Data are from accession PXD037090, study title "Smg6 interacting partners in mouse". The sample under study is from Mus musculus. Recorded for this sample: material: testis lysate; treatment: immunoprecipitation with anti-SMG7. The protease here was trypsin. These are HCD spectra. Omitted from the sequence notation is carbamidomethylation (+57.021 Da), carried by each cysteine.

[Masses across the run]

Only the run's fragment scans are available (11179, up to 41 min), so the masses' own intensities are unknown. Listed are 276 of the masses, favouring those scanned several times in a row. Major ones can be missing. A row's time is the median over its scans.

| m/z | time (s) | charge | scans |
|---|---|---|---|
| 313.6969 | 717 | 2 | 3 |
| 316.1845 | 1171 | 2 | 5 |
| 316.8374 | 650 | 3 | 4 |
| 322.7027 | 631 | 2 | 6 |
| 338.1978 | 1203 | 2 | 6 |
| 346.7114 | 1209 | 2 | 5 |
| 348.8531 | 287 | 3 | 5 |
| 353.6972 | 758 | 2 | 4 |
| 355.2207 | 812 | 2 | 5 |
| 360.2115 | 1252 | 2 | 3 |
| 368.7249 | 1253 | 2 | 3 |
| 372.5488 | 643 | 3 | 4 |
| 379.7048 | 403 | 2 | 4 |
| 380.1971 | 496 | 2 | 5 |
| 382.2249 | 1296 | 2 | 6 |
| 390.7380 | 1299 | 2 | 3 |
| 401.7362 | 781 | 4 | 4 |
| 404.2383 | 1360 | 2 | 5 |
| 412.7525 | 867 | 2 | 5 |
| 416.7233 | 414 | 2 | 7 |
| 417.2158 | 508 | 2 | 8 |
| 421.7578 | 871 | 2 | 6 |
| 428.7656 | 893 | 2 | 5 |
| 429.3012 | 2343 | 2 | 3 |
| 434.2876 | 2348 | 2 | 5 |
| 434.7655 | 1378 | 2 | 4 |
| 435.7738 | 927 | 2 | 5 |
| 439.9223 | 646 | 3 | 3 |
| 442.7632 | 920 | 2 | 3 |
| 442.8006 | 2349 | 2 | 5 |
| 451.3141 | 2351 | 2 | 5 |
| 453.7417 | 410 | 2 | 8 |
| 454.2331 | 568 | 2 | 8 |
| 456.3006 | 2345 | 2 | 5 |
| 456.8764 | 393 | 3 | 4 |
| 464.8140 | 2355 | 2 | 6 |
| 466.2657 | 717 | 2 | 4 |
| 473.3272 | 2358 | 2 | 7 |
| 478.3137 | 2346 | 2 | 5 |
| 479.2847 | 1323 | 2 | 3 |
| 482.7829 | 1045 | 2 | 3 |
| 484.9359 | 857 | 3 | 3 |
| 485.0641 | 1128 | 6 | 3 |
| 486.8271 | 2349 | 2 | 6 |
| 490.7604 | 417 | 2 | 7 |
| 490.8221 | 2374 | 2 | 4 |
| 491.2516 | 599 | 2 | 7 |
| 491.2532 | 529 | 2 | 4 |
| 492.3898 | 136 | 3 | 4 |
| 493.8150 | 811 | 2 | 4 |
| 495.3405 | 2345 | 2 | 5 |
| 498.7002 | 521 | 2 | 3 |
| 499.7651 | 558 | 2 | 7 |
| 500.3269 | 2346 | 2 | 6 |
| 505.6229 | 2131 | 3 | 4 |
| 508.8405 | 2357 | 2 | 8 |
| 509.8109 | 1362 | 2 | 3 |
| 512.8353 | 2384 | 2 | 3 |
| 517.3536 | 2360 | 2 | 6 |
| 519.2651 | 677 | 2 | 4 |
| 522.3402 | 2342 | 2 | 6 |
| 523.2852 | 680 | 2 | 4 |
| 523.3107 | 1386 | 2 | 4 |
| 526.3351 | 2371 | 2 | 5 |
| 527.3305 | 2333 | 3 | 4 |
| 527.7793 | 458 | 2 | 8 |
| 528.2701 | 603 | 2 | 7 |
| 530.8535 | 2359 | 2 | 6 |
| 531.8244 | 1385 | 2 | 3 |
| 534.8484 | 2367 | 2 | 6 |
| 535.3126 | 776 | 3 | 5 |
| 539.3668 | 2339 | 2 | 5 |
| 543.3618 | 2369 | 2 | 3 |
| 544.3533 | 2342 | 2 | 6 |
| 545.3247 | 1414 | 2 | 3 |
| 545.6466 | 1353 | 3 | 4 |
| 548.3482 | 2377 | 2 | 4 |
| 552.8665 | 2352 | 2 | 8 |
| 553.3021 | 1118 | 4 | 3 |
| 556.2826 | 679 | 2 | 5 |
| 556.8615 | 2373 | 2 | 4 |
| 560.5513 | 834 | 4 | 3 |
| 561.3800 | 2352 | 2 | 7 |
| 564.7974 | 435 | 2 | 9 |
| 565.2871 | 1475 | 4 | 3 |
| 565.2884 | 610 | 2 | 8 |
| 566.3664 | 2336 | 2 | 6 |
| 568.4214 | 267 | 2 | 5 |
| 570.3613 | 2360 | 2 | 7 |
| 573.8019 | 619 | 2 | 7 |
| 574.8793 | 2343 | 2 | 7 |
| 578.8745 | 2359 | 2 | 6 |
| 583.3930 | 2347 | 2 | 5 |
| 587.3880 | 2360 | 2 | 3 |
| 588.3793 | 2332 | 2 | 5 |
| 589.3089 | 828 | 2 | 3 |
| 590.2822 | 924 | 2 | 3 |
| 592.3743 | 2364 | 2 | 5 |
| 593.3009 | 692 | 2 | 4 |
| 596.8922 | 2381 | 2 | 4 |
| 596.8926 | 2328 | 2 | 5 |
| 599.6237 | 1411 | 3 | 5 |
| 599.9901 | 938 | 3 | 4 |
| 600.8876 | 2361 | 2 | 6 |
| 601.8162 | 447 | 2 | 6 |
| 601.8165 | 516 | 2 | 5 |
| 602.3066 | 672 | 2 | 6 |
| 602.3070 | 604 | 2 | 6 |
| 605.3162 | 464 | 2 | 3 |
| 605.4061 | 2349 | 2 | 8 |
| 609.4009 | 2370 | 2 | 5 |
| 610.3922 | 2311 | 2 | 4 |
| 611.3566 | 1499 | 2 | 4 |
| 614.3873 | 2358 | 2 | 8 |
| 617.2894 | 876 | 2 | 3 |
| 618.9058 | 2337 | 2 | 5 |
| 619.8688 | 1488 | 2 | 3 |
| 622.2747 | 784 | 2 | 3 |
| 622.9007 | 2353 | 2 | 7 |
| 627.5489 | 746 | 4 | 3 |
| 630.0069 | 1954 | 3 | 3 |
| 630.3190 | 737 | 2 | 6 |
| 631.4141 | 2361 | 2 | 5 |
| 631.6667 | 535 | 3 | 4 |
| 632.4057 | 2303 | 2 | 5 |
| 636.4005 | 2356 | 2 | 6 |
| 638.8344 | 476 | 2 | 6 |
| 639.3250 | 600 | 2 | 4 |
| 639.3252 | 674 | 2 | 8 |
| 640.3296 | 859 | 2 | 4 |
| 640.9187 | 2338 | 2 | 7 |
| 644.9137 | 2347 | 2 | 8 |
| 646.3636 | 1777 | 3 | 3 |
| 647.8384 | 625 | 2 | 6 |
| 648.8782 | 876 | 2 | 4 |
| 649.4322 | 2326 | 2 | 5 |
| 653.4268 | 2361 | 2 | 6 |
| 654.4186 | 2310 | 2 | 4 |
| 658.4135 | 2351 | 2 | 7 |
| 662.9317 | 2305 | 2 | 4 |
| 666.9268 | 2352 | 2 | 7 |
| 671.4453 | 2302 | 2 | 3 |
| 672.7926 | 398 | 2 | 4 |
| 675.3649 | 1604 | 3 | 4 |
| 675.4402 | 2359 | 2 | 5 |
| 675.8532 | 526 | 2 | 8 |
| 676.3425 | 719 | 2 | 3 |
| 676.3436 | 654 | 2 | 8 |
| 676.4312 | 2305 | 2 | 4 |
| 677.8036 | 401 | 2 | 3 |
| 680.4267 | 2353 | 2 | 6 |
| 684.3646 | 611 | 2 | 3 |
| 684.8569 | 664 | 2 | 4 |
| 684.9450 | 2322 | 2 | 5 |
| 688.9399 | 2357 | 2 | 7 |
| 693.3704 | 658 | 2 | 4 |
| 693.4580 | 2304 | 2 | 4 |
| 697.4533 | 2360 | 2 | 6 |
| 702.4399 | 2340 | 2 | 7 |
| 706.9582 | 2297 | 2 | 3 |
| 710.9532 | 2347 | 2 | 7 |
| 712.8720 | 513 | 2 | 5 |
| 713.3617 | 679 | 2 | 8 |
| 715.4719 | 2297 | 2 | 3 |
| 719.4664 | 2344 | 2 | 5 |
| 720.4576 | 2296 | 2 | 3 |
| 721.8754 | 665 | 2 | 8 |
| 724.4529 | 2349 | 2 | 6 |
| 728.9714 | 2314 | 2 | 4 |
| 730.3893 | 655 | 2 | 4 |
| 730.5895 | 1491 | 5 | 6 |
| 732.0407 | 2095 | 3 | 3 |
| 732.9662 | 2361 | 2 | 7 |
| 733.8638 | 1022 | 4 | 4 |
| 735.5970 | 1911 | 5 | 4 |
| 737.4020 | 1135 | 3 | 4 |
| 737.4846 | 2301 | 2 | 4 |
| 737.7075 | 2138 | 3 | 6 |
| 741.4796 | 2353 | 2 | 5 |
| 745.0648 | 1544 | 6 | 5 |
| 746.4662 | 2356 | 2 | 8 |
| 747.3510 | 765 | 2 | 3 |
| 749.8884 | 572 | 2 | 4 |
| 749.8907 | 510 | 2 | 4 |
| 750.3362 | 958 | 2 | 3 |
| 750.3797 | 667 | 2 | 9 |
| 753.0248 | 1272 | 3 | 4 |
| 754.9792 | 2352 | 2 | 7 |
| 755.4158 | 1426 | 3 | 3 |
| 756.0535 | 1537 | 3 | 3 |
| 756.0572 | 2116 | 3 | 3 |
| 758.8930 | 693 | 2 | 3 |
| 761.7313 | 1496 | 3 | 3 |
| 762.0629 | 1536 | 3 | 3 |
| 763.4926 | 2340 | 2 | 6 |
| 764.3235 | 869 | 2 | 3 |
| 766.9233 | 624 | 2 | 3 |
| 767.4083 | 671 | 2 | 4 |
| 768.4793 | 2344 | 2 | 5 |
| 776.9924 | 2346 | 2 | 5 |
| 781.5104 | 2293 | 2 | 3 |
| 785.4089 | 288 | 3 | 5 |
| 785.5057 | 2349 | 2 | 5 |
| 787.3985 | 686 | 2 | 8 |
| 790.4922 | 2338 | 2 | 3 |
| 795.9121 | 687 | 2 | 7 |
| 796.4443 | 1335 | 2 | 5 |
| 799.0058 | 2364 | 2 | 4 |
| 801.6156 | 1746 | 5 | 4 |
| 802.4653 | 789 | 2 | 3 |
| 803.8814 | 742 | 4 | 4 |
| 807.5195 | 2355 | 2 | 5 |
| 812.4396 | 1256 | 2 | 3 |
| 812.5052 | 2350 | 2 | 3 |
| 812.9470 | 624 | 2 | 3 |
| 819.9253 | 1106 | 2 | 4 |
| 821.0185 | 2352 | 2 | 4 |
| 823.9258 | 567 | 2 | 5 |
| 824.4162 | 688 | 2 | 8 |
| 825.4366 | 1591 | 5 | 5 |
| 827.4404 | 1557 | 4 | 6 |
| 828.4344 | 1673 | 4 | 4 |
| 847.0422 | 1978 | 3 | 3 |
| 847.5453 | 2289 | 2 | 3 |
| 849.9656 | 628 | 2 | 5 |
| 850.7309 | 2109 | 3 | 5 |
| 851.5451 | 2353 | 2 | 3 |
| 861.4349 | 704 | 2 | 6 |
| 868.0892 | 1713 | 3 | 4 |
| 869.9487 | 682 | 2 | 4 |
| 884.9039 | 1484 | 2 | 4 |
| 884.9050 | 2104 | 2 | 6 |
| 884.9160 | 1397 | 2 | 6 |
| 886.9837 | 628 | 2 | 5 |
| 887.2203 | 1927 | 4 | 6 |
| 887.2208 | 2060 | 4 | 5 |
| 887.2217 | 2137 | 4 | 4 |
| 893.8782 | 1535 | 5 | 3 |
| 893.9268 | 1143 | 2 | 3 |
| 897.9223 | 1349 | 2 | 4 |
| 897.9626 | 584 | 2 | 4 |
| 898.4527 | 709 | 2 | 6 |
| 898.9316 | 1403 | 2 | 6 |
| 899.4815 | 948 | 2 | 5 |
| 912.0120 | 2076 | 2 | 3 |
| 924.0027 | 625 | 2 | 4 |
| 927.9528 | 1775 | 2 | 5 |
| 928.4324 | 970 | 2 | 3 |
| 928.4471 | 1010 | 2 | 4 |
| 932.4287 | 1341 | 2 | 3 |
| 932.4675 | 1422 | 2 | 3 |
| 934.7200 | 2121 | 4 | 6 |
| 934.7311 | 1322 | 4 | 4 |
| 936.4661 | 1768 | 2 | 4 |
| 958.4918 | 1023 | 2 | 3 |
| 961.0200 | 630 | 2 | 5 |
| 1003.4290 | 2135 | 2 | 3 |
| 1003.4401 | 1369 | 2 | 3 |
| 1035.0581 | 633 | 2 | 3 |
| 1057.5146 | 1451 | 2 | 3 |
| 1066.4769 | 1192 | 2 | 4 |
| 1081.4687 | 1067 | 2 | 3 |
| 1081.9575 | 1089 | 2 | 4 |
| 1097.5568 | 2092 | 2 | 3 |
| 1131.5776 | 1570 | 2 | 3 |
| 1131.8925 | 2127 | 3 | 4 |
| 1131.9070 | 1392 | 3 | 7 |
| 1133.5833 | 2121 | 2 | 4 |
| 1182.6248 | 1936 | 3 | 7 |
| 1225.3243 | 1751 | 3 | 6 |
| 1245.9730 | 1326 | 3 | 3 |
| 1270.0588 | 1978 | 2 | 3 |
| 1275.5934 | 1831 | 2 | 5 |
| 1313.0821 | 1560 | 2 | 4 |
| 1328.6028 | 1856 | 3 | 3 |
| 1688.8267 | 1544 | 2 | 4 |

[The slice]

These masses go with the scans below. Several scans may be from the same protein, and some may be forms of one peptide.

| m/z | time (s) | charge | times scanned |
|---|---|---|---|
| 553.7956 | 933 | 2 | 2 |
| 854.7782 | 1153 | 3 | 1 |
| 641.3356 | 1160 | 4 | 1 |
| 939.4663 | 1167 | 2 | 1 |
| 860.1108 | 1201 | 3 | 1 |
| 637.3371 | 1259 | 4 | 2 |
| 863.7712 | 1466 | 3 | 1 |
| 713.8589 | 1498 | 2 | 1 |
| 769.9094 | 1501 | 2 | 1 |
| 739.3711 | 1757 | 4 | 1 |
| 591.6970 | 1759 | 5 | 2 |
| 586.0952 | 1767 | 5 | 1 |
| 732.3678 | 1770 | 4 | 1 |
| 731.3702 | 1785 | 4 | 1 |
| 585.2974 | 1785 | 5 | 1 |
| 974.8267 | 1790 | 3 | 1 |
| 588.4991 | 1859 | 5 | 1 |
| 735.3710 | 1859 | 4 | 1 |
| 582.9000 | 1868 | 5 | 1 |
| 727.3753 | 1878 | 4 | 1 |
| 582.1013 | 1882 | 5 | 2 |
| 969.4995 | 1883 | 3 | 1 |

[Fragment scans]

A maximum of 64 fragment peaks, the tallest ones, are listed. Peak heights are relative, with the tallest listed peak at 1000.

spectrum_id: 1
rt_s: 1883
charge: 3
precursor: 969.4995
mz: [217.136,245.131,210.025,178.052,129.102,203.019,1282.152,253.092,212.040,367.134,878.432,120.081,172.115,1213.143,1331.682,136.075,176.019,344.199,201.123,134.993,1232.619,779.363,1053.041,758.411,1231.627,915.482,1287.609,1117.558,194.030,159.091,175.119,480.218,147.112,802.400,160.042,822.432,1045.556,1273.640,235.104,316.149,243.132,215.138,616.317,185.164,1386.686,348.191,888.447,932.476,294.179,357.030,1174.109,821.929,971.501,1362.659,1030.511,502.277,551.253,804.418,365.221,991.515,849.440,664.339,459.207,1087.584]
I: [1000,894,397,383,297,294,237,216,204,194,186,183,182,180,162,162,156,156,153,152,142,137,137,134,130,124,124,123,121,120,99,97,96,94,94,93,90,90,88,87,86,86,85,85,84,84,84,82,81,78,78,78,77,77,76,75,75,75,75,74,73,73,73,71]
Peak annotations:
147.112	y1
294.179	y2
365.221	y3
502.277	y4
616.317	y5
915.482	y7
1030.511	y8
1287.609	y10
1386.686	y11
821.929	y13 2+
971.501	y16 2+
1117.558	y18 2+
1174.109	y19 2+
1231.627	y20 2+
1282.152	y21 2+
1331.682	y22 2+
245.131	b2
344.199	b3
802.400	b7
1053.041	b18 2+
129.102	y1-H2O
348.191	y3-NH3
243.132	y4-NH3 2+
1273.640	y21-NH3 2+
217.136	a2
201.123	int VT
316.149	int VTD
459.207	int TDLE
120.081	immonium F
136.075	immonium Y
159.091	immonium W
822.432	y13 2+ M+1
Candidate peptides: {"MLVTDLEYALDKKVEQDLWNHAFK": "99%"}

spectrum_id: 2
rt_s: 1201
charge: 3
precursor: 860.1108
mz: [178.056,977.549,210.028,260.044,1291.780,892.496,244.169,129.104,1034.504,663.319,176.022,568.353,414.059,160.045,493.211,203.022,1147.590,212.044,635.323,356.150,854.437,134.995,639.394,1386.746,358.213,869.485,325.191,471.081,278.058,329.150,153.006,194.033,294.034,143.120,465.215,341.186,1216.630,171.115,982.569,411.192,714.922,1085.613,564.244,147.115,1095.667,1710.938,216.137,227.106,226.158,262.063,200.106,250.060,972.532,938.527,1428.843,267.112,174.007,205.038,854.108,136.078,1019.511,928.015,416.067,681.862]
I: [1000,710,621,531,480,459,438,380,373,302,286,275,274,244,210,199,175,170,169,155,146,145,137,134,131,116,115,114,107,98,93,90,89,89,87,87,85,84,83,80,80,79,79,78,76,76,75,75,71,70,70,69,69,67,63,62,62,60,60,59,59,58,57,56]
Peak annotations:
1034.504	y9
1147.590	y10
681.862	y12 2+
1019.511	y18 2+
200.106	b2
329.150	b3
869.485	b8
564.244	y4-NH3
663.319	y5-NH3
1216.630	y22-H2O 2+
411.192	b4-NH3
854.108	prec-H2O 3+
854.437	prec-NH3 3+
Candidate peptides: {"QAEVLKAEMTDSKLGPAEVW(+31.99)TSR": "35%"}

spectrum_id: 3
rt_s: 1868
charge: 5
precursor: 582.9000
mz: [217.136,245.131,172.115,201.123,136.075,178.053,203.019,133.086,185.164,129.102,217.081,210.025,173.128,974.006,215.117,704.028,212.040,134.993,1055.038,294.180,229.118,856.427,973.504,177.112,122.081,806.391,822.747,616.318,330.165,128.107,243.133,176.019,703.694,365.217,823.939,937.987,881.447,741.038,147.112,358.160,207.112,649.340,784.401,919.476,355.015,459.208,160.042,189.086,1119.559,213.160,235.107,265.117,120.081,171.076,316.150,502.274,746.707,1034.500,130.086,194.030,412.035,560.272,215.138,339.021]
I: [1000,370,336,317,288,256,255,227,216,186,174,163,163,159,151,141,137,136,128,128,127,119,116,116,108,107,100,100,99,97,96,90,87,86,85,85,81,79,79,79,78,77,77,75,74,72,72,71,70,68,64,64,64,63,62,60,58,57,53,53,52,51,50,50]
Compared with scan 1, this peptide measures about 3.99 Da heavier. Shared peaks include that scan's b2, y1, y2, y3, y4 and y5. Shifted by that mass, divided by the ion's charge: scan 1's y7 to 919.476, y8 to 1034.500, y13 2+ to 823.939, y16 2+ to 973.504, y18 2+ to 1119.559.
Peak annotations:
147.112	y1
294.180	y2
365.217	y3
502.274	y4
616.318	y5
806.391	y6
919.476	y7
1034.500	y8
823.939	y13 2+
881.447	y14 2+
937.987	y15 2+
973.504	y16 2+
649.340	y16 3+
1055.038	y17 2+
703.694	y17 3+
1119.559	y18 2+
746.707	y18 3+
784.401	y19 3+
822.747	y20 3+
856.427	y21 3+
245.131	b2
560.272	b5
129.102	y1-H2O
130.086	y1-NH3
217.136	a2
173.128	int VT-CO
185.164	int LV-CO
189.086	int TD-CO
201.123	int VT
207.112	int YA-CO
213.160	int LV
215.138	int LE-CO
217.081	int TD
229.118	int DL
235.107	int YA
243.133	int LE
316.150	int VTD
330.165	int TDL
358.160	int DLE
459.208	int TDLE
120.081	immonium F
136.075	immonium Y
704.028	y17 3+ M+1
974.006	y16 2+ M+1
Candidate peptides: {"MLVTDLEYALDKKVEQDLW(+3.99)NHAFK": "90%"}

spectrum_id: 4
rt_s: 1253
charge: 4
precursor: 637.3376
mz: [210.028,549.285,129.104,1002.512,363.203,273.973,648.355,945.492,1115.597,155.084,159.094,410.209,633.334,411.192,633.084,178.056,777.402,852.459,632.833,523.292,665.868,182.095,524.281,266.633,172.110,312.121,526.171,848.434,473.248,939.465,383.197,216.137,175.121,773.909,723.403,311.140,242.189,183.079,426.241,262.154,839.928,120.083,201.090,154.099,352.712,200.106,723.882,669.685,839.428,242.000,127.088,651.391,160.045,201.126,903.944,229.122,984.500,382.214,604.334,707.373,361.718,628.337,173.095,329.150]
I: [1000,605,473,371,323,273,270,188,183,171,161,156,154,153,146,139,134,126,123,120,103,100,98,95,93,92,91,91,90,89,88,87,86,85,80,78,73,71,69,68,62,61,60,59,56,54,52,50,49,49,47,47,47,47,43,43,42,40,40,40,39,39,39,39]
Peak annotations:
175.121	y1
262.154	y2
363.203	y3
549.285	y4
648.355	y5
777.402	y6
848.434	y7
945.492	y8
473.248	y8 2+
1002.512	y9
1115.597	y10
665.868	y12 2+
773.909	y14 2+
839.428	y15 2+
903.944	y16 2+
939.465	y17 2+
200.106	b2
329.150	b3
266.633	y4-NH3 2+
984.500	y9-H2O
182.095	b2-H2O
183.079	b2-NH3
311.140	b3-H2O
312.121	b3-NH3
410.209	b4-H2O
411.192	b4-NH3
523.292	b5-H2O
524.281	b5-NH3
651.391	b6-H2O
361.718	b7-H2O 2+
852.459	b8-NH3
426.241	b8-H2O 2+
172.110	a2
632.833	prec-H2O 4+
633.084	prec-NH3 4+
127.088	int GP-CO
155.084	int GP
173.095	int AE-CO
201.090	int AE
201.126	int EV-CO
216.137	int SK
229.122	int EV
242.189	int LK
159.094	immonium W
633.334	prec-NH3 4+ M+1
839.928	y15 2+ M+1
Candidate peptides: {"QAEVLKAEMTDSKLGPAEVWTSR": "90%"}

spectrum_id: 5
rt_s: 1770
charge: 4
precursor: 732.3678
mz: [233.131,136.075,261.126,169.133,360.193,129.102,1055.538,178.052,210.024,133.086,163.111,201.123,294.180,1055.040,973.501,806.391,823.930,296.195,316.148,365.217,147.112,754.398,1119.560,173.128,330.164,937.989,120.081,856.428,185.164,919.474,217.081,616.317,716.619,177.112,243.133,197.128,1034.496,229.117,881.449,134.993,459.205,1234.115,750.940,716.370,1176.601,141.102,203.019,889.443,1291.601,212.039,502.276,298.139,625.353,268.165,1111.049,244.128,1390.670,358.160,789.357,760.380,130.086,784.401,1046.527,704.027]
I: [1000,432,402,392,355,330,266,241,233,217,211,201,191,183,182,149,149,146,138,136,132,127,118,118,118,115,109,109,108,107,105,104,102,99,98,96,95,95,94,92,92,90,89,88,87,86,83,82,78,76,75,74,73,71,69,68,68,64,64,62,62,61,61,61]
Against scan 3, the neutral mass is about 15.98 Da heavier. Recurring here: that scan's y13 2+, y14 2+, y15 2+, y16 2+, y17 2+, y18 2+, y19 3+ and y21 3+.
Peak annotations:
147.112	y1
294.180	y2
365.217	y3
502.276	y4
616.317	y5
806.391	y6
919.474	y7
1034.496	y8
1291.601	y10
1390.670	y11
823.930	y13 2+
881.449	y14 2+
937.989	y15 2+
973.501	y16 2+
1055.040	y17 2+
1119.560	y18 2+
784.401	y19 3+
856.428	y21 3+
889.443	y22 3+
261.126	b2
360.193	b3
129.102	y1-H2O
130.086	y1-NH3
789.357	y6-NH3
1046.527	y17-NH3 2+
1111.049	y18-NH3 2+
197.128	b2-CH4SO
296.195	b3-CH4SO
625.353	b6-CH4SO
754.398	b7-CH4SO
760.380	b13-NH3 2+
233.131	a2
716.370	prec-CH4SO 4+
173.128	int VT-CO
201.123	int VT
217.081	int TD
229.117	int DL
243.133	int LE
244.128	int DK
298.139	int VTD-H2O
316.148	int VTD
330.164	int TDL
358.160	int DLE
459.205	int TDLE
120.081	immonium F
136.075	immonium Y
716.619	prec-CH4SO 4+ M+1
1055.538	y17 2+ M+1
Candidate peptides: {"M(+15.99)LVTDLEYALDKKVEQDLW(+3.99)NHAFK": "90%"}

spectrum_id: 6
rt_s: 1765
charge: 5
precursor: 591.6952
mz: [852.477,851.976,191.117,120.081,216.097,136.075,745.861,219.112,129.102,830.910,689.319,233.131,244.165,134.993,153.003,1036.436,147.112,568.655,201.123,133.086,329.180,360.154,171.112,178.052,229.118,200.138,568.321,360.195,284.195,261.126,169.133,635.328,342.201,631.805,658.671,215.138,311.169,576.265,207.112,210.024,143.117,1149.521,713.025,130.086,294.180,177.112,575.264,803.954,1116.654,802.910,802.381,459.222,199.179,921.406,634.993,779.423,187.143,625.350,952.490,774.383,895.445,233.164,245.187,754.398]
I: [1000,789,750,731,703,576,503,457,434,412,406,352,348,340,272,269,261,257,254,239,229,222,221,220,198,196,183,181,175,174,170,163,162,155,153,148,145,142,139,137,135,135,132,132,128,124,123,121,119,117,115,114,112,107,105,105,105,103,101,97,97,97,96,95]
Peak annotations:
147.112	y1
294.180	y2
895.445	y14 2+
634.993	y15 3+
658.671	y16 3+
713.025	y17 3+
261.126	b2
360.195	b3
576.265	b5
129.102	y1-H2O
130.086	y1-NH3
625.350	b6-CH4SO
754.398	b7-CH4SO
233.131	a2
120.081	immonium F
136.075	immonium Y
635.328	y15 3+ M+1
Candidate peptides: {"M(+15.99)LVTDLEYALDKKVEQDLW(+31.99)NHAFK": "35%"}

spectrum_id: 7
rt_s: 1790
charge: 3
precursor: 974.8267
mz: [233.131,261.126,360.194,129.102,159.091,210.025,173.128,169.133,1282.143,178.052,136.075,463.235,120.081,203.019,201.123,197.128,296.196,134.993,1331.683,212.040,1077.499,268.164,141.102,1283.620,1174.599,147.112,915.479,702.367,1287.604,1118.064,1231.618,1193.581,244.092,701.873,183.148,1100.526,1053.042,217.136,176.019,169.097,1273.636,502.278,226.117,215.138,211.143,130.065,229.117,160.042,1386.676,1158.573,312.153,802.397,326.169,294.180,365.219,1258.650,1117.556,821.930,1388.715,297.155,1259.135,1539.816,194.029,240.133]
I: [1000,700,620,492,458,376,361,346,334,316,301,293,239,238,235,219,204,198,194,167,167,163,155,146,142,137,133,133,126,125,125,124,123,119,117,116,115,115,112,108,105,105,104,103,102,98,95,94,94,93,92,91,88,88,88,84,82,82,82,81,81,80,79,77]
Against scan 5, the neutral mass is about 3.98 Da lighter. Recurring here: that scan's b2, b3, y1, y2, y3 and y4. Shifted by that mass, divided by the ion's charge: that scan's y6 to 802.397, y7 to 915.479, y10 to 1287.604, y11 to 1386.676, y13 2+ to 821.930.
Peak annotations:
147.112	y1
294.180	y2
365.219	y3
502.278	y4
802.397	y6
915.479	y7
1158.573	y9
1287.604	y10
1386.676	y11
821.930	y13 2+
1053.042	y17 2+
1117.556	y18 2+
1231.618	y20 2+
1282.143	y21 2+
1331.683	y22 2+
261.126	b2
360.194	b3
129.102	y1-H2O
1273.636	y21-NH3 2+
197.128	b2-CH4SO
296.196	b3-CH4SO
233.131	a2
173.128	int VT-CO
201.123	int VT
229.117	int DL
244.092	int QD
120.081	immonium F
136.075	immonium Y
159.091	immonium W
1118.064	y18 2+ M+1
Candidate peptides: {"M(+15.99)LVTDLEYALDKKVEQDLWNHAFK": "99%"}

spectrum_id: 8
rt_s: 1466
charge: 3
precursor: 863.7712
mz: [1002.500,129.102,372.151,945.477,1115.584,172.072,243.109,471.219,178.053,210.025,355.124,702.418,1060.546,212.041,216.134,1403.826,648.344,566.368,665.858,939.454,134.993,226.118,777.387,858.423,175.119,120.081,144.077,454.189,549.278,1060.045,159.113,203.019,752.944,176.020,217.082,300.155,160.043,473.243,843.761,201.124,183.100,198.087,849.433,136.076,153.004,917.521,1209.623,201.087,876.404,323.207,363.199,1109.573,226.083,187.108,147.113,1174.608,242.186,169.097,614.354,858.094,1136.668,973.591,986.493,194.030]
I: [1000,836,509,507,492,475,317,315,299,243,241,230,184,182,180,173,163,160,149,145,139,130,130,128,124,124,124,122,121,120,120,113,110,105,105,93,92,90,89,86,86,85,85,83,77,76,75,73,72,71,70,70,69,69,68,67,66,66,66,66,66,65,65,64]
Relative to scan 4, the neutral mass is about 42.97 Da heavier. Shared peaks include scan 4's y5, y6, y8, y8 2+, y9, y10, y12 2+ and y17 2+.
Peak annotations:
175.119	y1
363.199	y3
549.278	y4
648.344	y5
777.387	y6
945.477	y8
473.243	y8 2+
1002.500	y9
1115.584	y10
665.858	y12 2+
939.454	y17 2+
1060.045	y19 2+
1109.573	y20 2+
1209.623	y22 2+
172.072	b1
243.109	b2
372.151	b3
471.219	b4
226.083	b2-NH3
355.124	b3-NH3
454.189	b4-NH3
144.077	a1
858.094	prec-NH3 3+
169.097	int PA
201.087	int AE
216.134	int SK
217.082	int TD
226.118	int GPA
242.186	int LK
300.155	int AEV
858.423	prec-NH3 3+ M+1
1060.546	y19 2+ M+1
Candidate peptides: {"(+43.01)-QAEVLKAEMTDSKLGPAEVWTSR": "85%"}

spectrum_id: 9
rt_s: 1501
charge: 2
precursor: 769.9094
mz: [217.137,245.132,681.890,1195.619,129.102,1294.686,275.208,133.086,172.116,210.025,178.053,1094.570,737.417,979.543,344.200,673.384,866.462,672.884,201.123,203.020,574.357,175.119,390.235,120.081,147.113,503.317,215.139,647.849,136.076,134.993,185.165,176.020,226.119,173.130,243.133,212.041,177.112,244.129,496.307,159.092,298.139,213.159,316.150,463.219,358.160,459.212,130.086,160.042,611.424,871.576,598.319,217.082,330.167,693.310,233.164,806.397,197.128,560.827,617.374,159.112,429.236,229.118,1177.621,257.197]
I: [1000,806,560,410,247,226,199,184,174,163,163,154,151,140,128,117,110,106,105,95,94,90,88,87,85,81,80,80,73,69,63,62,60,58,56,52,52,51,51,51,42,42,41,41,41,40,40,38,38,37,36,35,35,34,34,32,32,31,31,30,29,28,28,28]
Relative to scan 1, this peptide measures about 1367.67 Da lighter. Recurring here: scan 1's b2, b3 and y1. Moved by the same mass, divided by the ion's charge: that scan's y21 2+ to 598.319 (y10 2+ here), y22 2+ to 647.849 (y11 2+ here).
Peak annotations:
147.113	y1
275.208	y2
390.235	y3
503.317	y4
574.357	y5
737.417	y6
866.462	y7
979.543	y8
1094.570	y9
1195.619	y10
598.319	y10 2+
1294.686	y11
647.849	y11 2+
245.132	b2
344.200	b3
129.102	y1-H2O
130.086	y1-NH3
257.197	y2-H2O
217.137	a2
173.130	int VT-CO
185.165	int LV-CO
201.123	int VT
213.159	int LV
215.139	int LE-CO
217.082	int TD
229.118	int DL
243.133	int LE
244.129	int DK
298.139	int VTD-H2O
316.150	int VTD
330.167	int TDL
358.160	int DLE
429.236	int LVTD
463.219	int YALD
136.076	immonium Y
Candidate peptides: {"MLVTDLEYALDKK": "99%"}

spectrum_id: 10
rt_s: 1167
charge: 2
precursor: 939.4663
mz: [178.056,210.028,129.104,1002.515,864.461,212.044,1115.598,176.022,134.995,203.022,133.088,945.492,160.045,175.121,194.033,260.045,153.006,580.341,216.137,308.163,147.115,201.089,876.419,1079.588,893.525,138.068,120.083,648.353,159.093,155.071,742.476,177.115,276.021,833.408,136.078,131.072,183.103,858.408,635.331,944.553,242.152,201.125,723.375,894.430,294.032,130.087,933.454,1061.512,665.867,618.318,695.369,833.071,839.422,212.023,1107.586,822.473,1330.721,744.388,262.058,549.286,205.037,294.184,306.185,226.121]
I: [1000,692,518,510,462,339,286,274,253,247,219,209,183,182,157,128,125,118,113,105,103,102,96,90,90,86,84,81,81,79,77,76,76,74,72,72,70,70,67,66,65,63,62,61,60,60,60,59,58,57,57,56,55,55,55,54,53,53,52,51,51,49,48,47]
Against scan 4, this peptide measures about 668.40 Da lighter. Recurring here: scan 4's y1, y4, y5, y8, y9, y10, y12 2+ and y15 2+.
Peak annotations:
175.121	y1
549.286	y4
648.353	y5
945.492	y8
1002.515	y9
1115.598	y10
1330.721	y12
665.867	y12 2+
723.375	y13 2+
839.422	y15 2+
201.089	b2
876.419	b8
933.454	b9
858.408	b8-H2O
226.121	int GPA
159.093	immonium W
Candidate peptides: {"AEMTDSKLGPAEVWTSR": "99%"}

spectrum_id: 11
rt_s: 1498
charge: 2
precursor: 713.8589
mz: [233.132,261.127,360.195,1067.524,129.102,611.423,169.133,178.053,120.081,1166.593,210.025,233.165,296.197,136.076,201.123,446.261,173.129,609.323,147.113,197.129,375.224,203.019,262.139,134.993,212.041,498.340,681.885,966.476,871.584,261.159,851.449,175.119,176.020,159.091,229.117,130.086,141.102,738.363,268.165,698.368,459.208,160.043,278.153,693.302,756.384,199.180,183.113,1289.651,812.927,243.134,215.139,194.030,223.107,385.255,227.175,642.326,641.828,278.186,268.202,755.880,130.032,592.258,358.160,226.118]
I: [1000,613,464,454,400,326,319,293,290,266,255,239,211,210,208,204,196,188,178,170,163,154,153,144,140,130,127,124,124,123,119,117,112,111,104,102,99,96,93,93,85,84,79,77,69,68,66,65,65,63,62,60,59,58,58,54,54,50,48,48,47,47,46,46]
Compared with scan 7, this peptide measures about 1495.76 Da lighter. Shared peaks include scan 7's b2, b3 and y1.
Peak annotations:
147.113	y1
262.139	y2
375.224	y3
446.261	y4
609.323	y5
738.363	y6
851.449	y7
966.476	y8
1067.524	y9
1166.593	y10
261.127	b2
360.195	b3
129.102	y1-H2O
130.086	y1-NH3
197.129	b2-CH4SO
296.197	b3-CH4SO
233.132	a2
173.129	int VT-CO
183.113	int VT-H2O
201.123	int VT
215.139	int LE-CO
229.117	int DL
243.134	int LE
358.160	int DLE
459.208	int TDLE
136.076	immonium Y
Candidate peptides: {"M(+15.99)LVTDLEYALDK": "99%"}

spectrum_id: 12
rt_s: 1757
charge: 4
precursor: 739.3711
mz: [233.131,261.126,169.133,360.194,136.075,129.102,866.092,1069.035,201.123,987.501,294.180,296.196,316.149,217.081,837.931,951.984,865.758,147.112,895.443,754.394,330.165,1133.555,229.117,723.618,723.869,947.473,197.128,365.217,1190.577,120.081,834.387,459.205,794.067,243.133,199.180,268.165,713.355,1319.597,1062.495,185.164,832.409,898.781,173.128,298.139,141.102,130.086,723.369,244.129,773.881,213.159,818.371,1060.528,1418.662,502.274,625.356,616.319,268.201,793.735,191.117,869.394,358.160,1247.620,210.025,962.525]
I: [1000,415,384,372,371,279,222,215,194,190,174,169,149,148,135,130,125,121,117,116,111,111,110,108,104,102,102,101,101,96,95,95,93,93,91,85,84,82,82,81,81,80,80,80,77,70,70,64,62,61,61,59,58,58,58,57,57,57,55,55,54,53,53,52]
Against scan 7, this peptide measures about 32.00 Da heavier. Shared peaks include that scan's b2, b3, y1, y2, y3 and y4. Shifted by that mass, divided by the ion's charge: that scan's y6 to 834.387, y7 to 947.473, y10 to 1319.597, y11 to 1418.662, y13 2+ to 837.931.
Peak annotations:
147.112	y1
294.180	y2
365.217	y3
502.274	y4
616.319	y5
834.387	y6
947.473	y7
1062.495	y8
1319.597	y10
1418.662	y11
773.881	y12 2+
837.931	y13 2+
895.443	y14 2+
951.984	y15 2+
987.501	y16 2+
1069.035	y17 2+
1133.555	y18 2+
793.735	y19 3+
1247.620	y20 2+
865.758	y21 3+
898.781	y22 3+
261.126	b2
360.194	b3
129.102	y1-H2O
130.086	y1-NH3
1060.528	y17-NH3 2+
197.128	b2-CH4SO
296.196	b3-CH4SO
625.356	b6-CH4SO
754.394	b7-CH4SO
233.131	a2
723.369	prec-CH4SO 4+
173.128	int VT-CO
185.164	int LV-CO
201.123	int VT
213.159	int LV
217.081	int TD
229.117	int DL
243.133	int LE
244.129	int DK
298.139	int VTD-H2O
316.149	int VTD
330.165	int TDL
358.160	int DLE
459.205	int TDLE
120.081	immonium F
136.075	immonium Y
723.618	prec-CH4SO 4+ M+1
723.869	prec-CH4SO 4+ M+2
794.067	y19 3+ M+1
866.092	y21 3+ M+1
Candidate peptides: {"M(+15.99)LVTDLEYALDKKVEQDLW(+31.99)NHAFK": "90%"}

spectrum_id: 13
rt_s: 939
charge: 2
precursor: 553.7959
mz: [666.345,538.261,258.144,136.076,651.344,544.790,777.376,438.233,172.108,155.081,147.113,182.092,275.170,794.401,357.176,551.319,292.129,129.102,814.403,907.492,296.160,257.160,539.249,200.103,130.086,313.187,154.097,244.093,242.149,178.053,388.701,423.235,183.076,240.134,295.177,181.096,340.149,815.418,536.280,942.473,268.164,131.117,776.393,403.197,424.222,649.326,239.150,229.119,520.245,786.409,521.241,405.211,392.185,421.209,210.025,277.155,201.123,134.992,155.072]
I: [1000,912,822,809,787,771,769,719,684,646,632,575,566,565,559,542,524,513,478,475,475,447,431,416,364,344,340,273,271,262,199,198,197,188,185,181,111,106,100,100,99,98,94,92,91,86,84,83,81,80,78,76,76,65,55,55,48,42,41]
Peak annotations:
147.113	y1
275.170	y2
438.233	y3
551.319	y4
666.345	y5
794.401	y6
907.492	y7
200.103	b2
313.187	b3
129.102	y1-H2O
130.086	y1-NH3
257.160	y2-H2O
258.144	y2-NH3
421.209	y3-NH3
649.326	y5-NH3
776.393	y6-H2O
777.376	y6-NH3
388.701	y6-H2O 2+
182.092	b2-H2O
183.076	b2-NH3
295.177	b3-H2O
296.160	b3-NH3
423.235	b4-H2O
424.222	b4-NH3
538.261	b5-H2O
539.249	b5-NH3
651.344	b6-H2O
814.403	b7-H2O
942.473	b8-H2O
172.108	a2
544.790	prec-H2O 2+
201.123	int DL-CO
229.119	int DL
242.149	int LQ
244.093	int QD
277.155	int LY
292.129	int YQ
357.176	int LQD
405.211	int LYQ
136.076	immonium Y
Candidate peptides: {"QALQDLYQK": "99%"}

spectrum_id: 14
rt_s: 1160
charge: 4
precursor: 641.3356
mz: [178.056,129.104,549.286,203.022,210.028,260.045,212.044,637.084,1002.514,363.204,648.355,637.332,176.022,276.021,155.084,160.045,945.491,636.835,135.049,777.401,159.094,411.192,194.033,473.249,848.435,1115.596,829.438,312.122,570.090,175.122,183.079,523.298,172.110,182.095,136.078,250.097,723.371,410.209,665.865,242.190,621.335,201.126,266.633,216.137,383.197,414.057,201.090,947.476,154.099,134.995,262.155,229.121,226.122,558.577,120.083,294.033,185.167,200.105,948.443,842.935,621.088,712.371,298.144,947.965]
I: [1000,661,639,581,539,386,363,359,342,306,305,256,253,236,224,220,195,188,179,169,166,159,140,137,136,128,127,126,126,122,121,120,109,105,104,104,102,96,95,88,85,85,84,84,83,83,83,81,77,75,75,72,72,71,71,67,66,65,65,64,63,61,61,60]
Against scan 4, the neutral mass is about 15.99 Da heavier. The peaks in common include scan 4's y5, y6, y7, y8, y8 2+, y9, y10 and y12 2+. Moved by the same mass, divided by the ion's charge: that scan's y17 2+ to 947.476.
Peak annotations:
175.122	y1
262.155	y2
363.204	y3
549.286	y4
648.355	y5
777.401	y6
848.435	y7
945.491	y8
473.249	y8 2+
1002.514	y9
1115.596	y10
665.865	y12 2+
947.476	y17 2+
712.371	y19 3+
200.105	b2
266.633	y4-NH3 2+
182.095	b2-H2O
183.079	b2-NH3
312.122	b3-NH3
410.209	b4-H2O
411.192	b4-NH3
523.298	b5-H2O
172.110	a2
636.835	prec-H2O 4+
637.084	prec-NH3 4+
226.122	int GPA
298.144	int PAE
159.094	immonium W
637.332	prec-NH3 4+ M+1
Candidate peptides: {"QAEVLKAEM(+15.99)TDSKLGPAEVWTSR": "90%"}

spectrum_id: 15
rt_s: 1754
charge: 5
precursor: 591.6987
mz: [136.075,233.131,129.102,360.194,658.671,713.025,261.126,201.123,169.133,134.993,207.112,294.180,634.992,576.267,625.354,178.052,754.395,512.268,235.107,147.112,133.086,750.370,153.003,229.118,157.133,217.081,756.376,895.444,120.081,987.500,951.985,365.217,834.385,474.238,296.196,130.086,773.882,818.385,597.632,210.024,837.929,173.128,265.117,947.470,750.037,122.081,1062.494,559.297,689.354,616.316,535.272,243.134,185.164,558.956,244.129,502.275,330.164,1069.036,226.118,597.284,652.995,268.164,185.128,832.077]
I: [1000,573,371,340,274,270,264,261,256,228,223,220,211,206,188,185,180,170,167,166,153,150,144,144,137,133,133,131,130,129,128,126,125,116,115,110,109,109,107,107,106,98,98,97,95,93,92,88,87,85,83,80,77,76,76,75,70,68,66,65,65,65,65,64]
The same neutral mass as scan 12, in a different charge state and at about the same time. The peaks in common include scan 12's y7, y8, y12 2+, y13 2+, y14 2+, y15 2+, y16 2+ and y17 2+.
Peak annotations:
147.112	y1
294.180	y2
365.217	y3
502.275	y4
616.316	y5
834.385	y6
947.470	y7
474.238	y7 2+
1062.494	y8
773.882	y12 2+
837.929	y13 2+
558.956	y13 3+
895.444	y14 2+
951.985	y15 2+
634.992	y15 3+
987.500	y16 2+
658.671	y16 3+
1069.036	y17 2+
713.025	y17 3+
832.077	y20 3+
261.126	b2
360.194	b3
576.267	b5
689.354	b6
818.385	b7
129.102	y1-H2O
130.086	y1-NH3
296.196	b3-CH4SO
512.268	b5-CH4SO
625.354	b6-CH4SO
754.395	b7-CH4SO
233.131	a2
157.133	int AL-CO
173.128	int VT-CO
185.128	int AL
201.123	int VT
207.112	int YA-CO
217.081	int TD
229.118	int DL
235.107	int YA
243.134	int LE
244.129	int DK
330.164	int TDL
120.081	immonium F
136.075	immonium Y
Candidate peptides: {"M(+15.99)LVTDLEYALDKKVEQDLW(+31.99)NHAFK": "90%"}

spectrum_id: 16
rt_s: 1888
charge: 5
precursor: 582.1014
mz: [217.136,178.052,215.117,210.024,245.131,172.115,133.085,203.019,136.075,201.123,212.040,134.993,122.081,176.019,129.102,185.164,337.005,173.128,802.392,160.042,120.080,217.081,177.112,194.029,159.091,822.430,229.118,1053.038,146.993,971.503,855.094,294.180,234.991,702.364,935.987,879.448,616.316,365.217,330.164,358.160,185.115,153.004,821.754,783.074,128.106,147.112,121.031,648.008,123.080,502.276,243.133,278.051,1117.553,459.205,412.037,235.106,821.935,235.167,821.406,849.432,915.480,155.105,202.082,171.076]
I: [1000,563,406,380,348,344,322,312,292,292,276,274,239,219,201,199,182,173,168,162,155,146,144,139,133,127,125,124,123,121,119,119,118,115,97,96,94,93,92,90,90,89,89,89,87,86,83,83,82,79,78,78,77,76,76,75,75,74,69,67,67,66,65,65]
Same neutral mass as scan 1, in a different charge state and at about the same time. Recurring here: that scan's y2, y3, y4, y5, y7, y13 2+, y16 2+ and y18 2+.
Peak annotations:
147.112	y1
294.180	y2
365.217	y3
502.276	y4
616.316	y5
915.480	y7
821.935	y13 2+
879.448	y14 2+
935.987	y15 2+
971.503	y16 2+
648.008	y16 3+
1117.553	y18 2+
783.074	y19 3+
821.406	y20 3+
855.094	y21 3+
245.131	b2
802.392	b7
1053.038	b18 2+
702.364	b18 3+
129.102	y1-H2O
217.136	a2
330.164	int TDL
358.160	int DLE
459.205	int TDLE
120.080	immonium F
136.075	immonium Y
159.091	immonium W
822.430	y13 2+ M+1
Candidate peptides: {"MLVTDLEYALDKKVEQDLWNHAFK": "99%"}

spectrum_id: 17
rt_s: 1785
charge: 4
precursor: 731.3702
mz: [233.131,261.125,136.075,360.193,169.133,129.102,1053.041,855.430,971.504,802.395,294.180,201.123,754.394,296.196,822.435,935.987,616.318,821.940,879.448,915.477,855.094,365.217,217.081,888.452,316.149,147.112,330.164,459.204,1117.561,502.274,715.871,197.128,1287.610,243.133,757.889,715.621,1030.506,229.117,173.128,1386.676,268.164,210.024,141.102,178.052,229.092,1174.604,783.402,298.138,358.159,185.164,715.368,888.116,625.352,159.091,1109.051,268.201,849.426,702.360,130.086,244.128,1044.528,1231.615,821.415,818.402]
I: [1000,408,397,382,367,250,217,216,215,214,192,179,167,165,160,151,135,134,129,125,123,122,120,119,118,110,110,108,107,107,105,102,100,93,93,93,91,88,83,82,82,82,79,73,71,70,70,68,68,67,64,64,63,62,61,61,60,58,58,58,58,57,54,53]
Same neutral mass as scan 7, in a different charge state and at about the same time. Recurring here: scan 7's y6, y7, y10, y11, y13 2+, y17 2+, y18 2+ and y20 2+.
Peak annotations:
147.112	y1
294.180	y2
365.217	y3
502.274	y4
616.318	y5
802.395	y6
915.477	y7
1030.506	y8
1287.610	y10
1386.676	y11
757.889	y12 2+
821.940	y13 2+
879.448	y14 2+
935.987	y15 2+
971.504	y16 2+
1053.041	y17 2+
702.360	y17 3+
1117.561	y18 2+
1231.615	y20 2+
821.415	y20 3+
855.094	y21 3+
888.116	y22 3+
261.125	b2
360.193	b3
129.102	y1-H2O
130.086	y1-NH3
1044.528	y17-NH3 2+
1109.051	y18-NH3 2+
197.128	b2-CH4SO
296.196	b3-CH4SO
625.352	b6-CH4SO
754.394	b7-CH4SO
233.131	a2
715.368	prec-CH4SO 4+
173.128	int VT-CO
201.123	int VT
217.081	int TD
229.117	int DL
243.133	int LE
244.128	int DK
298.138	int VTD-H2O
316.149	int VTD
330.164	int TDL
358.159	int DLE
459.204	int TDLE
136.075	immonium Y
159.091	immonium W
715.621	prec-CH4SO 4+ M+1
715.871	prec-CH4SO 4+ M+2
822.435	y13 2+ M+1
855.430	y21 3+ M+1
888.452	y22 3+ M+1
Candidate peptides: {"M(+15.99)LVTDLEYALDKKVEQDLWNHAFK": "99%"}

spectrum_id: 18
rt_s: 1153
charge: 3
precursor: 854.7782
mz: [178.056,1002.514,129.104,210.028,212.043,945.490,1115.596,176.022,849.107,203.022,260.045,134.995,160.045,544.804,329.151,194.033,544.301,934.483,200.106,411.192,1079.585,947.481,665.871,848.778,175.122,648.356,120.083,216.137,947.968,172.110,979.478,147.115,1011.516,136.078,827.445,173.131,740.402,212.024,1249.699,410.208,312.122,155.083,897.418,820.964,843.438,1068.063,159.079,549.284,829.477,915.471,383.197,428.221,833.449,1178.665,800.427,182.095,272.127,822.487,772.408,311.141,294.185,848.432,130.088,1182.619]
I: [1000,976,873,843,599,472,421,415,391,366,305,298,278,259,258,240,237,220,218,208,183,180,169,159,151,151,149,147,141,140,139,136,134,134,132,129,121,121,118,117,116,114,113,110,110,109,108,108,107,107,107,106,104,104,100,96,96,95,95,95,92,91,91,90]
Same neutral mass as scan 14, at another charge and at about the same time. Recurring here: that scan's y4, y5, y7, y8, y9, y10, y12 2+ and y17 2+.
Peak annotations:
175.122	y1
549.284	y4
648.356	y5
848.432	y7
945.490	y8
1002.514	y9
1115.596	y10
665.871	y12 2+
947.481	y17 2+
1011.516	y18 2+
1068.063	y19 2+
200.106	b2
329.151	b3
428.221	b4
915.471	y17-CH4SO 2+
182.095	b2-H2O
311.141	b3-H2O
312.122	b3-NH3
410.208	b4-H2O
411.192	b4-NH3
772.408	b14-NH3 2+
800.427	b15-H2O 2+
172.110	a2
833.449	prec-CH4SO 3+
848.778	prec-H2O 3+
849.107	prec-NH3 3+
Candidate peptides: {"QAEVLKAEM(+15.99)TDSKLGPAEVWTSR": "90%"}

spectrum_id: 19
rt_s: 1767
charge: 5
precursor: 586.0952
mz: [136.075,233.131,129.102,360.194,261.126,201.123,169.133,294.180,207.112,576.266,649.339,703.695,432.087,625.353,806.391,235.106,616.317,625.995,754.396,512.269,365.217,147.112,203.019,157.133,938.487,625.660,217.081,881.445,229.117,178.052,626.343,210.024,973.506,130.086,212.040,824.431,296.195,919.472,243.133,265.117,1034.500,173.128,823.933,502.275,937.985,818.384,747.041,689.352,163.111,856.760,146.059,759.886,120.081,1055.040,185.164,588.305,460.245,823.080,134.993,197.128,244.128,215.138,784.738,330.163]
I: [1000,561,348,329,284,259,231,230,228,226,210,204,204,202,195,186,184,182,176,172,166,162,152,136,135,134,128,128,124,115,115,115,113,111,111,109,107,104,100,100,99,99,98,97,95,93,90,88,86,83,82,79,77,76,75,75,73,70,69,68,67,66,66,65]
Same neutral mass as scan 5, in a different charge state and at about the same time. Shared peaks include scan 5's y6, y7, y8, y13 2+, y14 2+, y15 2+, y16 2+ and y17 2+.
Peak annotations:
147.112	y1
294.180	y2
365.217	y3
502.275	y4
616.317	y5
806.391	y6
919.472	y7
460.245	y7 2+
1034.500	y8
759.886	y12 2+
823.933	y13 2+
881.445	y14 2+
937.985	y15 2+
625.660	y15 3+
973.506	y16 2+
649.339	y16 3+
1055.040	y17 2+
703.695	y17 3+
261.126	b2
360.194	b3
576.266	b5
689.352	b6
129.102	y1-H2O
130.086	y1-NH3
197.128	b2-CH4SO
296.195	b3-CH4SO
512.269	b5-CH4SO
625.353	b6-CH4SO
754.396	b7-CH4SO
233.131	a2
173.128	int VT-CO
201.123	int VT
207.112	int YA-CO
215.138	int LE-CO
217.081	int TD
229.117	int DL
235.106	int YA
243.133	int LE
244.128	int DK
330.163	int TDL
120.081	immonium F
136.075	immonium Y
625.995	y15 3+ M+1
824.431	y13 2+ M+1
938.487	y15 2+ M+1
Candidate peptides: {"M(+15.99)LVTDLEYALDKKVEQDLW(+3.99)NHAFK": "90%"}

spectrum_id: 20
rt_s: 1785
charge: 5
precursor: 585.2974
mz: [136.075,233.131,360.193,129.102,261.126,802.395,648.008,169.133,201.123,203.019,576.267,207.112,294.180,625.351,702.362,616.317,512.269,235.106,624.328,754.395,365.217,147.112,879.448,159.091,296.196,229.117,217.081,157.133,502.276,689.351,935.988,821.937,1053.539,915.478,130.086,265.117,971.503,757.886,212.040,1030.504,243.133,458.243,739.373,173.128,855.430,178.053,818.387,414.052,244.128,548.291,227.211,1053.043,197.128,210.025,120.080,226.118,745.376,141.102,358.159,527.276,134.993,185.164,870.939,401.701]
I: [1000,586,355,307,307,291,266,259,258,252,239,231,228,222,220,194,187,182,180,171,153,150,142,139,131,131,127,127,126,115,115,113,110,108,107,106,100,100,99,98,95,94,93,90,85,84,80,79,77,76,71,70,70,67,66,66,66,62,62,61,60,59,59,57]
Same neutral mass as scan 17, in a different charge state and at about the same time. Shared peaks include that scan's y8, y12 2+, y13 2+, y14 2+, y15 2+, y16 2+, y17 2+ and y17 3+.
Peak annotations:
147.112	y1
294.180	y2
365.217	y3
502.276	y4
616.317	y5
802.395	y6
401.701	y6 2+
915.478	y7
458.243	y7 2+
1030.504	y8
757.886	y12 2+
821.937	y13 2+
548.291	y13 3+
879.448	y14 2+
935.988	y15 2+
624.328	y15 3+
971.503	y16 2+
648.008	y16 3+
1053.043	y17 2+
702.362	y17 3+
745.376	y18 3+
261.126	b2
360.193	b3
576.267	b5
689.351	b6
818.387	b7
129.102	y1-H2O
130.086	y1-NH3
870.939	y14-NH3 2+
197.128	b2-CH4SO
296.196	b3-CH4SO
512.269	b5-CH4SO
625.351	b6-CH4SO
754.395	b7-CH4SO
233.131	a2
173.128	int VT-CO
201.123	int VT
207.112	int YA-CO
217.081	int TD
229.117	int DL
235.106	int YA
243.133	int LE
244.128	int DK
358.159	int DLE
120.080	immonium F
136.075	immonium Y
159.091	immonium W
1053.539	y17 2+ M+1
Candidate peptides: {"M(+15.99)LVTDLEYALDKKVEQDLWNHAFK": "99%"}

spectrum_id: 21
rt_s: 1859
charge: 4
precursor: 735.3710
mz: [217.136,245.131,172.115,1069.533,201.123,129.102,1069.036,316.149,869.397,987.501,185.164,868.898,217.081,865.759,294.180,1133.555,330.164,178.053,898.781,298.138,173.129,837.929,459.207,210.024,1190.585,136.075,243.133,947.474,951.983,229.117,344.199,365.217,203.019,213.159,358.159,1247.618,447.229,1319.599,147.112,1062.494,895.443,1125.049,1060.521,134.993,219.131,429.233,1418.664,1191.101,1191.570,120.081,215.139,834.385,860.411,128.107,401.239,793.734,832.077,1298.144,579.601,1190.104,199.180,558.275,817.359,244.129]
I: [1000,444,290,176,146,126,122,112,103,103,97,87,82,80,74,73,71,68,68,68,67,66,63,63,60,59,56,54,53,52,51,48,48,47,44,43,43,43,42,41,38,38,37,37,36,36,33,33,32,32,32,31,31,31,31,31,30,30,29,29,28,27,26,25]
Relative to scan 12, the neutral mass is about 16.00 Da lighter. Recurring here: that scan's y15 2+, y16 2+, y17 2+, y18 2+, y19 3+, y20 2+, y21 3+ and y22 3+. Moved by the same mass: that scan's b2 to 245.131, b3 to 344.199.
Peak annotations:
147.112	y1
294.180	y2
365.217	y3
834.385	y6
947.474	y7
1062.494	y8
1319.599	y10
1418.664	y11
837.929	y13 2+
895.443	y14 2+
951.983	y15 2+
987.501	y16 2+
1069.036	y17 2+
1133.555	y18 2+
1190.104	y19 2+
793.734	y19 3+
1247.618	y20 2+
832.077	y20 3+
1298.144	y21 2+
865.759	y21 3+
898.781	y22 3+
245.131	b2
344.199	b3
129.102	y1-H2O
817.359	y6-NH3
1060.521	y17-NH3 2+
1125.049	y18-NH3 2+
217.136	a2
173.129	int VT-CO
185.164	int LV-CO
201.123	int VT
213.159	int LV
215.139	int LE-CO
217.081	int TD
229.117	int DL
243.133	int LE
244.129	int DK
298.138	int VTD-H2O
316.149	int VTD
330.164	int TDL
358.159	int DLE
429.233	int LVTD
459.207	int TDLE
120.081	immonium F
136.075	immonium Y
1069.533	y17 2+ M+1
Candidate peptides: {"MLVTDLEYALDKKVEQDLW(+31.99)NHAFK": "85%"}

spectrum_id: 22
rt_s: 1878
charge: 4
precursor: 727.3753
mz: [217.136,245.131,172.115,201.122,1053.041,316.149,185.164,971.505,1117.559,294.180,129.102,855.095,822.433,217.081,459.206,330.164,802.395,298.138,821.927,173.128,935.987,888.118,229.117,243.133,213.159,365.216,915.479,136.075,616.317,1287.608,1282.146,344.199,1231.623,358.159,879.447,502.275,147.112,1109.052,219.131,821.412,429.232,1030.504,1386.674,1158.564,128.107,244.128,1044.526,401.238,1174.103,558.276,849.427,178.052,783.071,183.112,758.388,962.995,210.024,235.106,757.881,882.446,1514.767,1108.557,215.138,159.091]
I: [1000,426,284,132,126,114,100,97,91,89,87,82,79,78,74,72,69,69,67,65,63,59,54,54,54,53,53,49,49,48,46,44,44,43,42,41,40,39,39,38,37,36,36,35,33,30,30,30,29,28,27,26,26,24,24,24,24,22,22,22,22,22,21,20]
The same neutral mass as scan 16, at another charge and at about the same time. The peaks in common include scan 16's y13 2+, y14 2+, y15 2+, y16 2+, y18 2+, y19 3+, y20 3+ and y21 3+.
Peak annotations:
147.112	y1
294.180	y2
365.216	y3
183.112	y3 2+
502.275	y4
616.317	y5
915.479	y7
1030.504	y8
1158.564	y9
1287.608	y10
1386.674	y11
1514.767	y12
757.881	y12 2+
821.927	y13 2+
879.447	y14 2+
935.987	y15 2+
971.505	y16 2+
1117.559	y18 2+
1174.103	y19 2+
783.071	y19 3+
1231.623	y20 2+
821.412	y20 3+
1282.146	y21 2+
855.095	y21 3+
888.118	y22 3+
245.131	b2
344.199	b3
802.395	b7
1053.041	b18 2+
129.102	y1-H2O
962.995	y16-NH3 2+
1108.557	y18-H2O 2+
1109.052	y18-NH3 2+
1044.526	b18-NH3 2+
217.136	a2
173.128	int VT-CO
185.164	int LV-CO
201.122	int VT
213.159	int LV
215.138	int LE-CO
217.081	int TD
229.117	int DL
235.106	int YA
243.133	int LE
244.128	int DK
298.138	int VTD-H2O
316.149	int VTD
330.164	int TDL
358.159	int DLE
429.232	int LVTD
459.206	int TDLE
136.075	immonium Y
159.091	immonium W
758.388	y12 2+ M+1
822.433	y13 2+ M+1
Candidate peptides: {"MLVTDLEYALDKKVEQDLWNHAFK": "99%"}

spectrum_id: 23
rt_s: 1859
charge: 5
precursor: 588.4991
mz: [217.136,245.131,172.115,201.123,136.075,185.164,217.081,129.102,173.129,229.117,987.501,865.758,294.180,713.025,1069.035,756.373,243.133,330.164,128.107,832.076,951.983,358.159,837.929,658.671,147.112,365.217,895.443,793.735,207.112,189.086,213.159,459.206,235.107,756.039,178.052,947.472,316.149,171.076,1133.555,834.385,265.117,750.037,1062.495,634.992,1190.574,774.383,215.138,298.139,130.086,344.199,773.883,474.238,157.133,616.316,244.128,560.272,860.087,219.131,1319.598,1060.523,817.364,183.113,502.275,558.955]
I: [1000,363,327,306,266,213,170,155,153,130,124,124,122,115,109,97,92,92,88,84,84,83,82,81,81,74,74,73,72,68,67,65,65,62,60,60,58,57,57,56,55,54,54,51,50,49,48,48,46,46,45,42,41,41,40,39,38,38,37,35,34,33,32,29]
Same neutral mass as scan 21, at another charge and at about the same time. Shared peaks include scan 21's y14 2+, y15 2+, y16 2+, y17 2+, y18 2+, y19 3+, y20 3+ and y21 3+.
Peak annotations:
147.112	y1
294.180	y2
365.217	y3
183.113	y3 2+
502.275	y4
616.316	y5
834.385	y6
947.472	y7
474.238	y7 2+
1062.495	y8
1319.598	y10
773.883	y12 2+
837.929	y13 2+
558.955	y13 3+
895.443	y14 2+
951.983	y15 2+
634.992	y15 3+
987.501	y16 2+
658.671	y16 3+
1069.035	y17 2+
713.025	y17 3+
1133.555	y18 2+
756.039	y18 3+
793.735	y19 3+
832.076	y20 3+
865.758	y21 3+
245.131	b2
344.199	b3
560.272	b5
129.102	y1-H2O
130.086	y1-NH3
817.364	y6-NH3
1060.523	y17-NH3 2+
217.136	a2
173.129	int VT-CO
185.164	int LV-CO
189.086	int TD-CO
201.123	int VT
207.112	int YA-CO
213.159	int LV
215.138	int LE-CO
217.081	int TD
229.117	int DL
235.107	int YA
243.133	int LE
244.128	int DK
298.139	int VTD-H2O
316.149	int VTD
330.164	int TDL
358.159	int DLE
459.206	int TDLE
136.075	immonium Y
756.373	y18 3+ M+1
774.383	y12 2+ M+1
Candidate peptides: {"MLVTDLEYALDKKVEQDLW(+31.99)NHAFK": "90%"}

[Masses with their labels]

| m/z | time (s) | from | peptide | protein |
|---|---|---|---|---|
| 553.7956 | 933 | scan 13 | QALQDLYQK | Smg7 |
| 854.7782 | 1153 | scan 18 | QAEVLKAEM(+15.99)TDSKLGPAEVWTSR | Smg7 |
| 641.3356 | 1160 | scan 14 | QAEVLKAEM(+15.99)TDSKLGPAEVWTSR | Smg7 |
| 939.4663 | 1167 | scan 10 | AEMTDSKLGPAEVWTSR | Smg7 |
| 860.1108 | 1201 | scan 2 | QAEVLKAEMTDSKLGPAEVW(+31.99)TSR (only a guess) | Smg7, if the peptide is right |
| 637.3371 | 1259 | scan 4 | QAEVLKAEMTDSKLGPAEVWTSR | Smg7 |
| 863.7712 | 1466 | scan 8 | (+43.01)-QAEVLKAEMTDSKLGPAEVWTSR | Smg7 |
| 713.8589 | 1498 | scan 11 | M(+15.99)LVTDLEYALDK | Smg7 |
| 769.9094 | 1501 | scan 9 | MLVTDLEYALDKK | Smg7 |
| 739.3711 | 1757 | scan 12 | M(+15.99)LVTDLEYALDKKVEQDLW(+31.99)NHAFK | Smg7 |
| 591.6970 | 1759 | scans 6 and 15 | M(+15.99)LVTDLEYALDKKVEQDLW(+31.99)NHAFK | Smg7 |
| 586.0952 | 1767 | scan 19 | M(+15.99)LVTDLEYALDKKVEQDLW(+3.99)NHAFK | Smg7 |
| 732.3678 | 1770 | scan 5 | M(+15.99)LVTDLEYALDKKVEQDLW(+3.99)NHAFK | Smg7 |
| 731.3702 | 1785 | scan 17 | M(+15.99)LVTDLEYALDKKVEQDLWNHAFK | Smg7 |
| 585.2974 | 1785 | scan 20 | M(+15.99)LVTDLEYALDKKVEQDLWNHAFK | Smg7 |
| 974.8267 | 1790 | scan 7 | M(+15.99)LVTDLEYALDKKVEQDLWNHAFK | Smg7 |
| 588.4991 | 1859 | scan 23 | MLVTDLEYALDKKVEQDLW(+31.99)NHAFK | Smg7 |
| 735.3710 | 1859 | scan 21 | MLVTDLEYALDKKVEQDLW(+31.99)NHAFK | Smg7 |
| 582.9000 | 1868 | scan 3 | MLVTDLEYALDKKVEQDLW(+3.99)NHAFK | Smg7 |
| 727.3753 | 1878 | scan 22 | MLVTDLEYALDKKVEQDLWNHAFK | Smg7 |
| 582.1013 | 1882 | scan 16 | MLVTDLEYALDKKVEQDLWNHAFK | Smg7 |
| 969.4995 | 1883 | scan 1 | MLVTDLEYALDKKVEQDLWNHAFK | Smg7 |

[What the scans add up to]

- Scans 1, 3, 4, 5, 7, 8, 9, 10, 11, 12, 13, 14, 15, 16, 17, 18, 19, 20, 21, 22 and 23: 6 peptides of Nonsense-mediated mRNA decay factor SMG7 (Smg7, Q5RJH6). These scans cover residues 11-66 of its 1138 residues. Scans 2 and 6 may belong here too.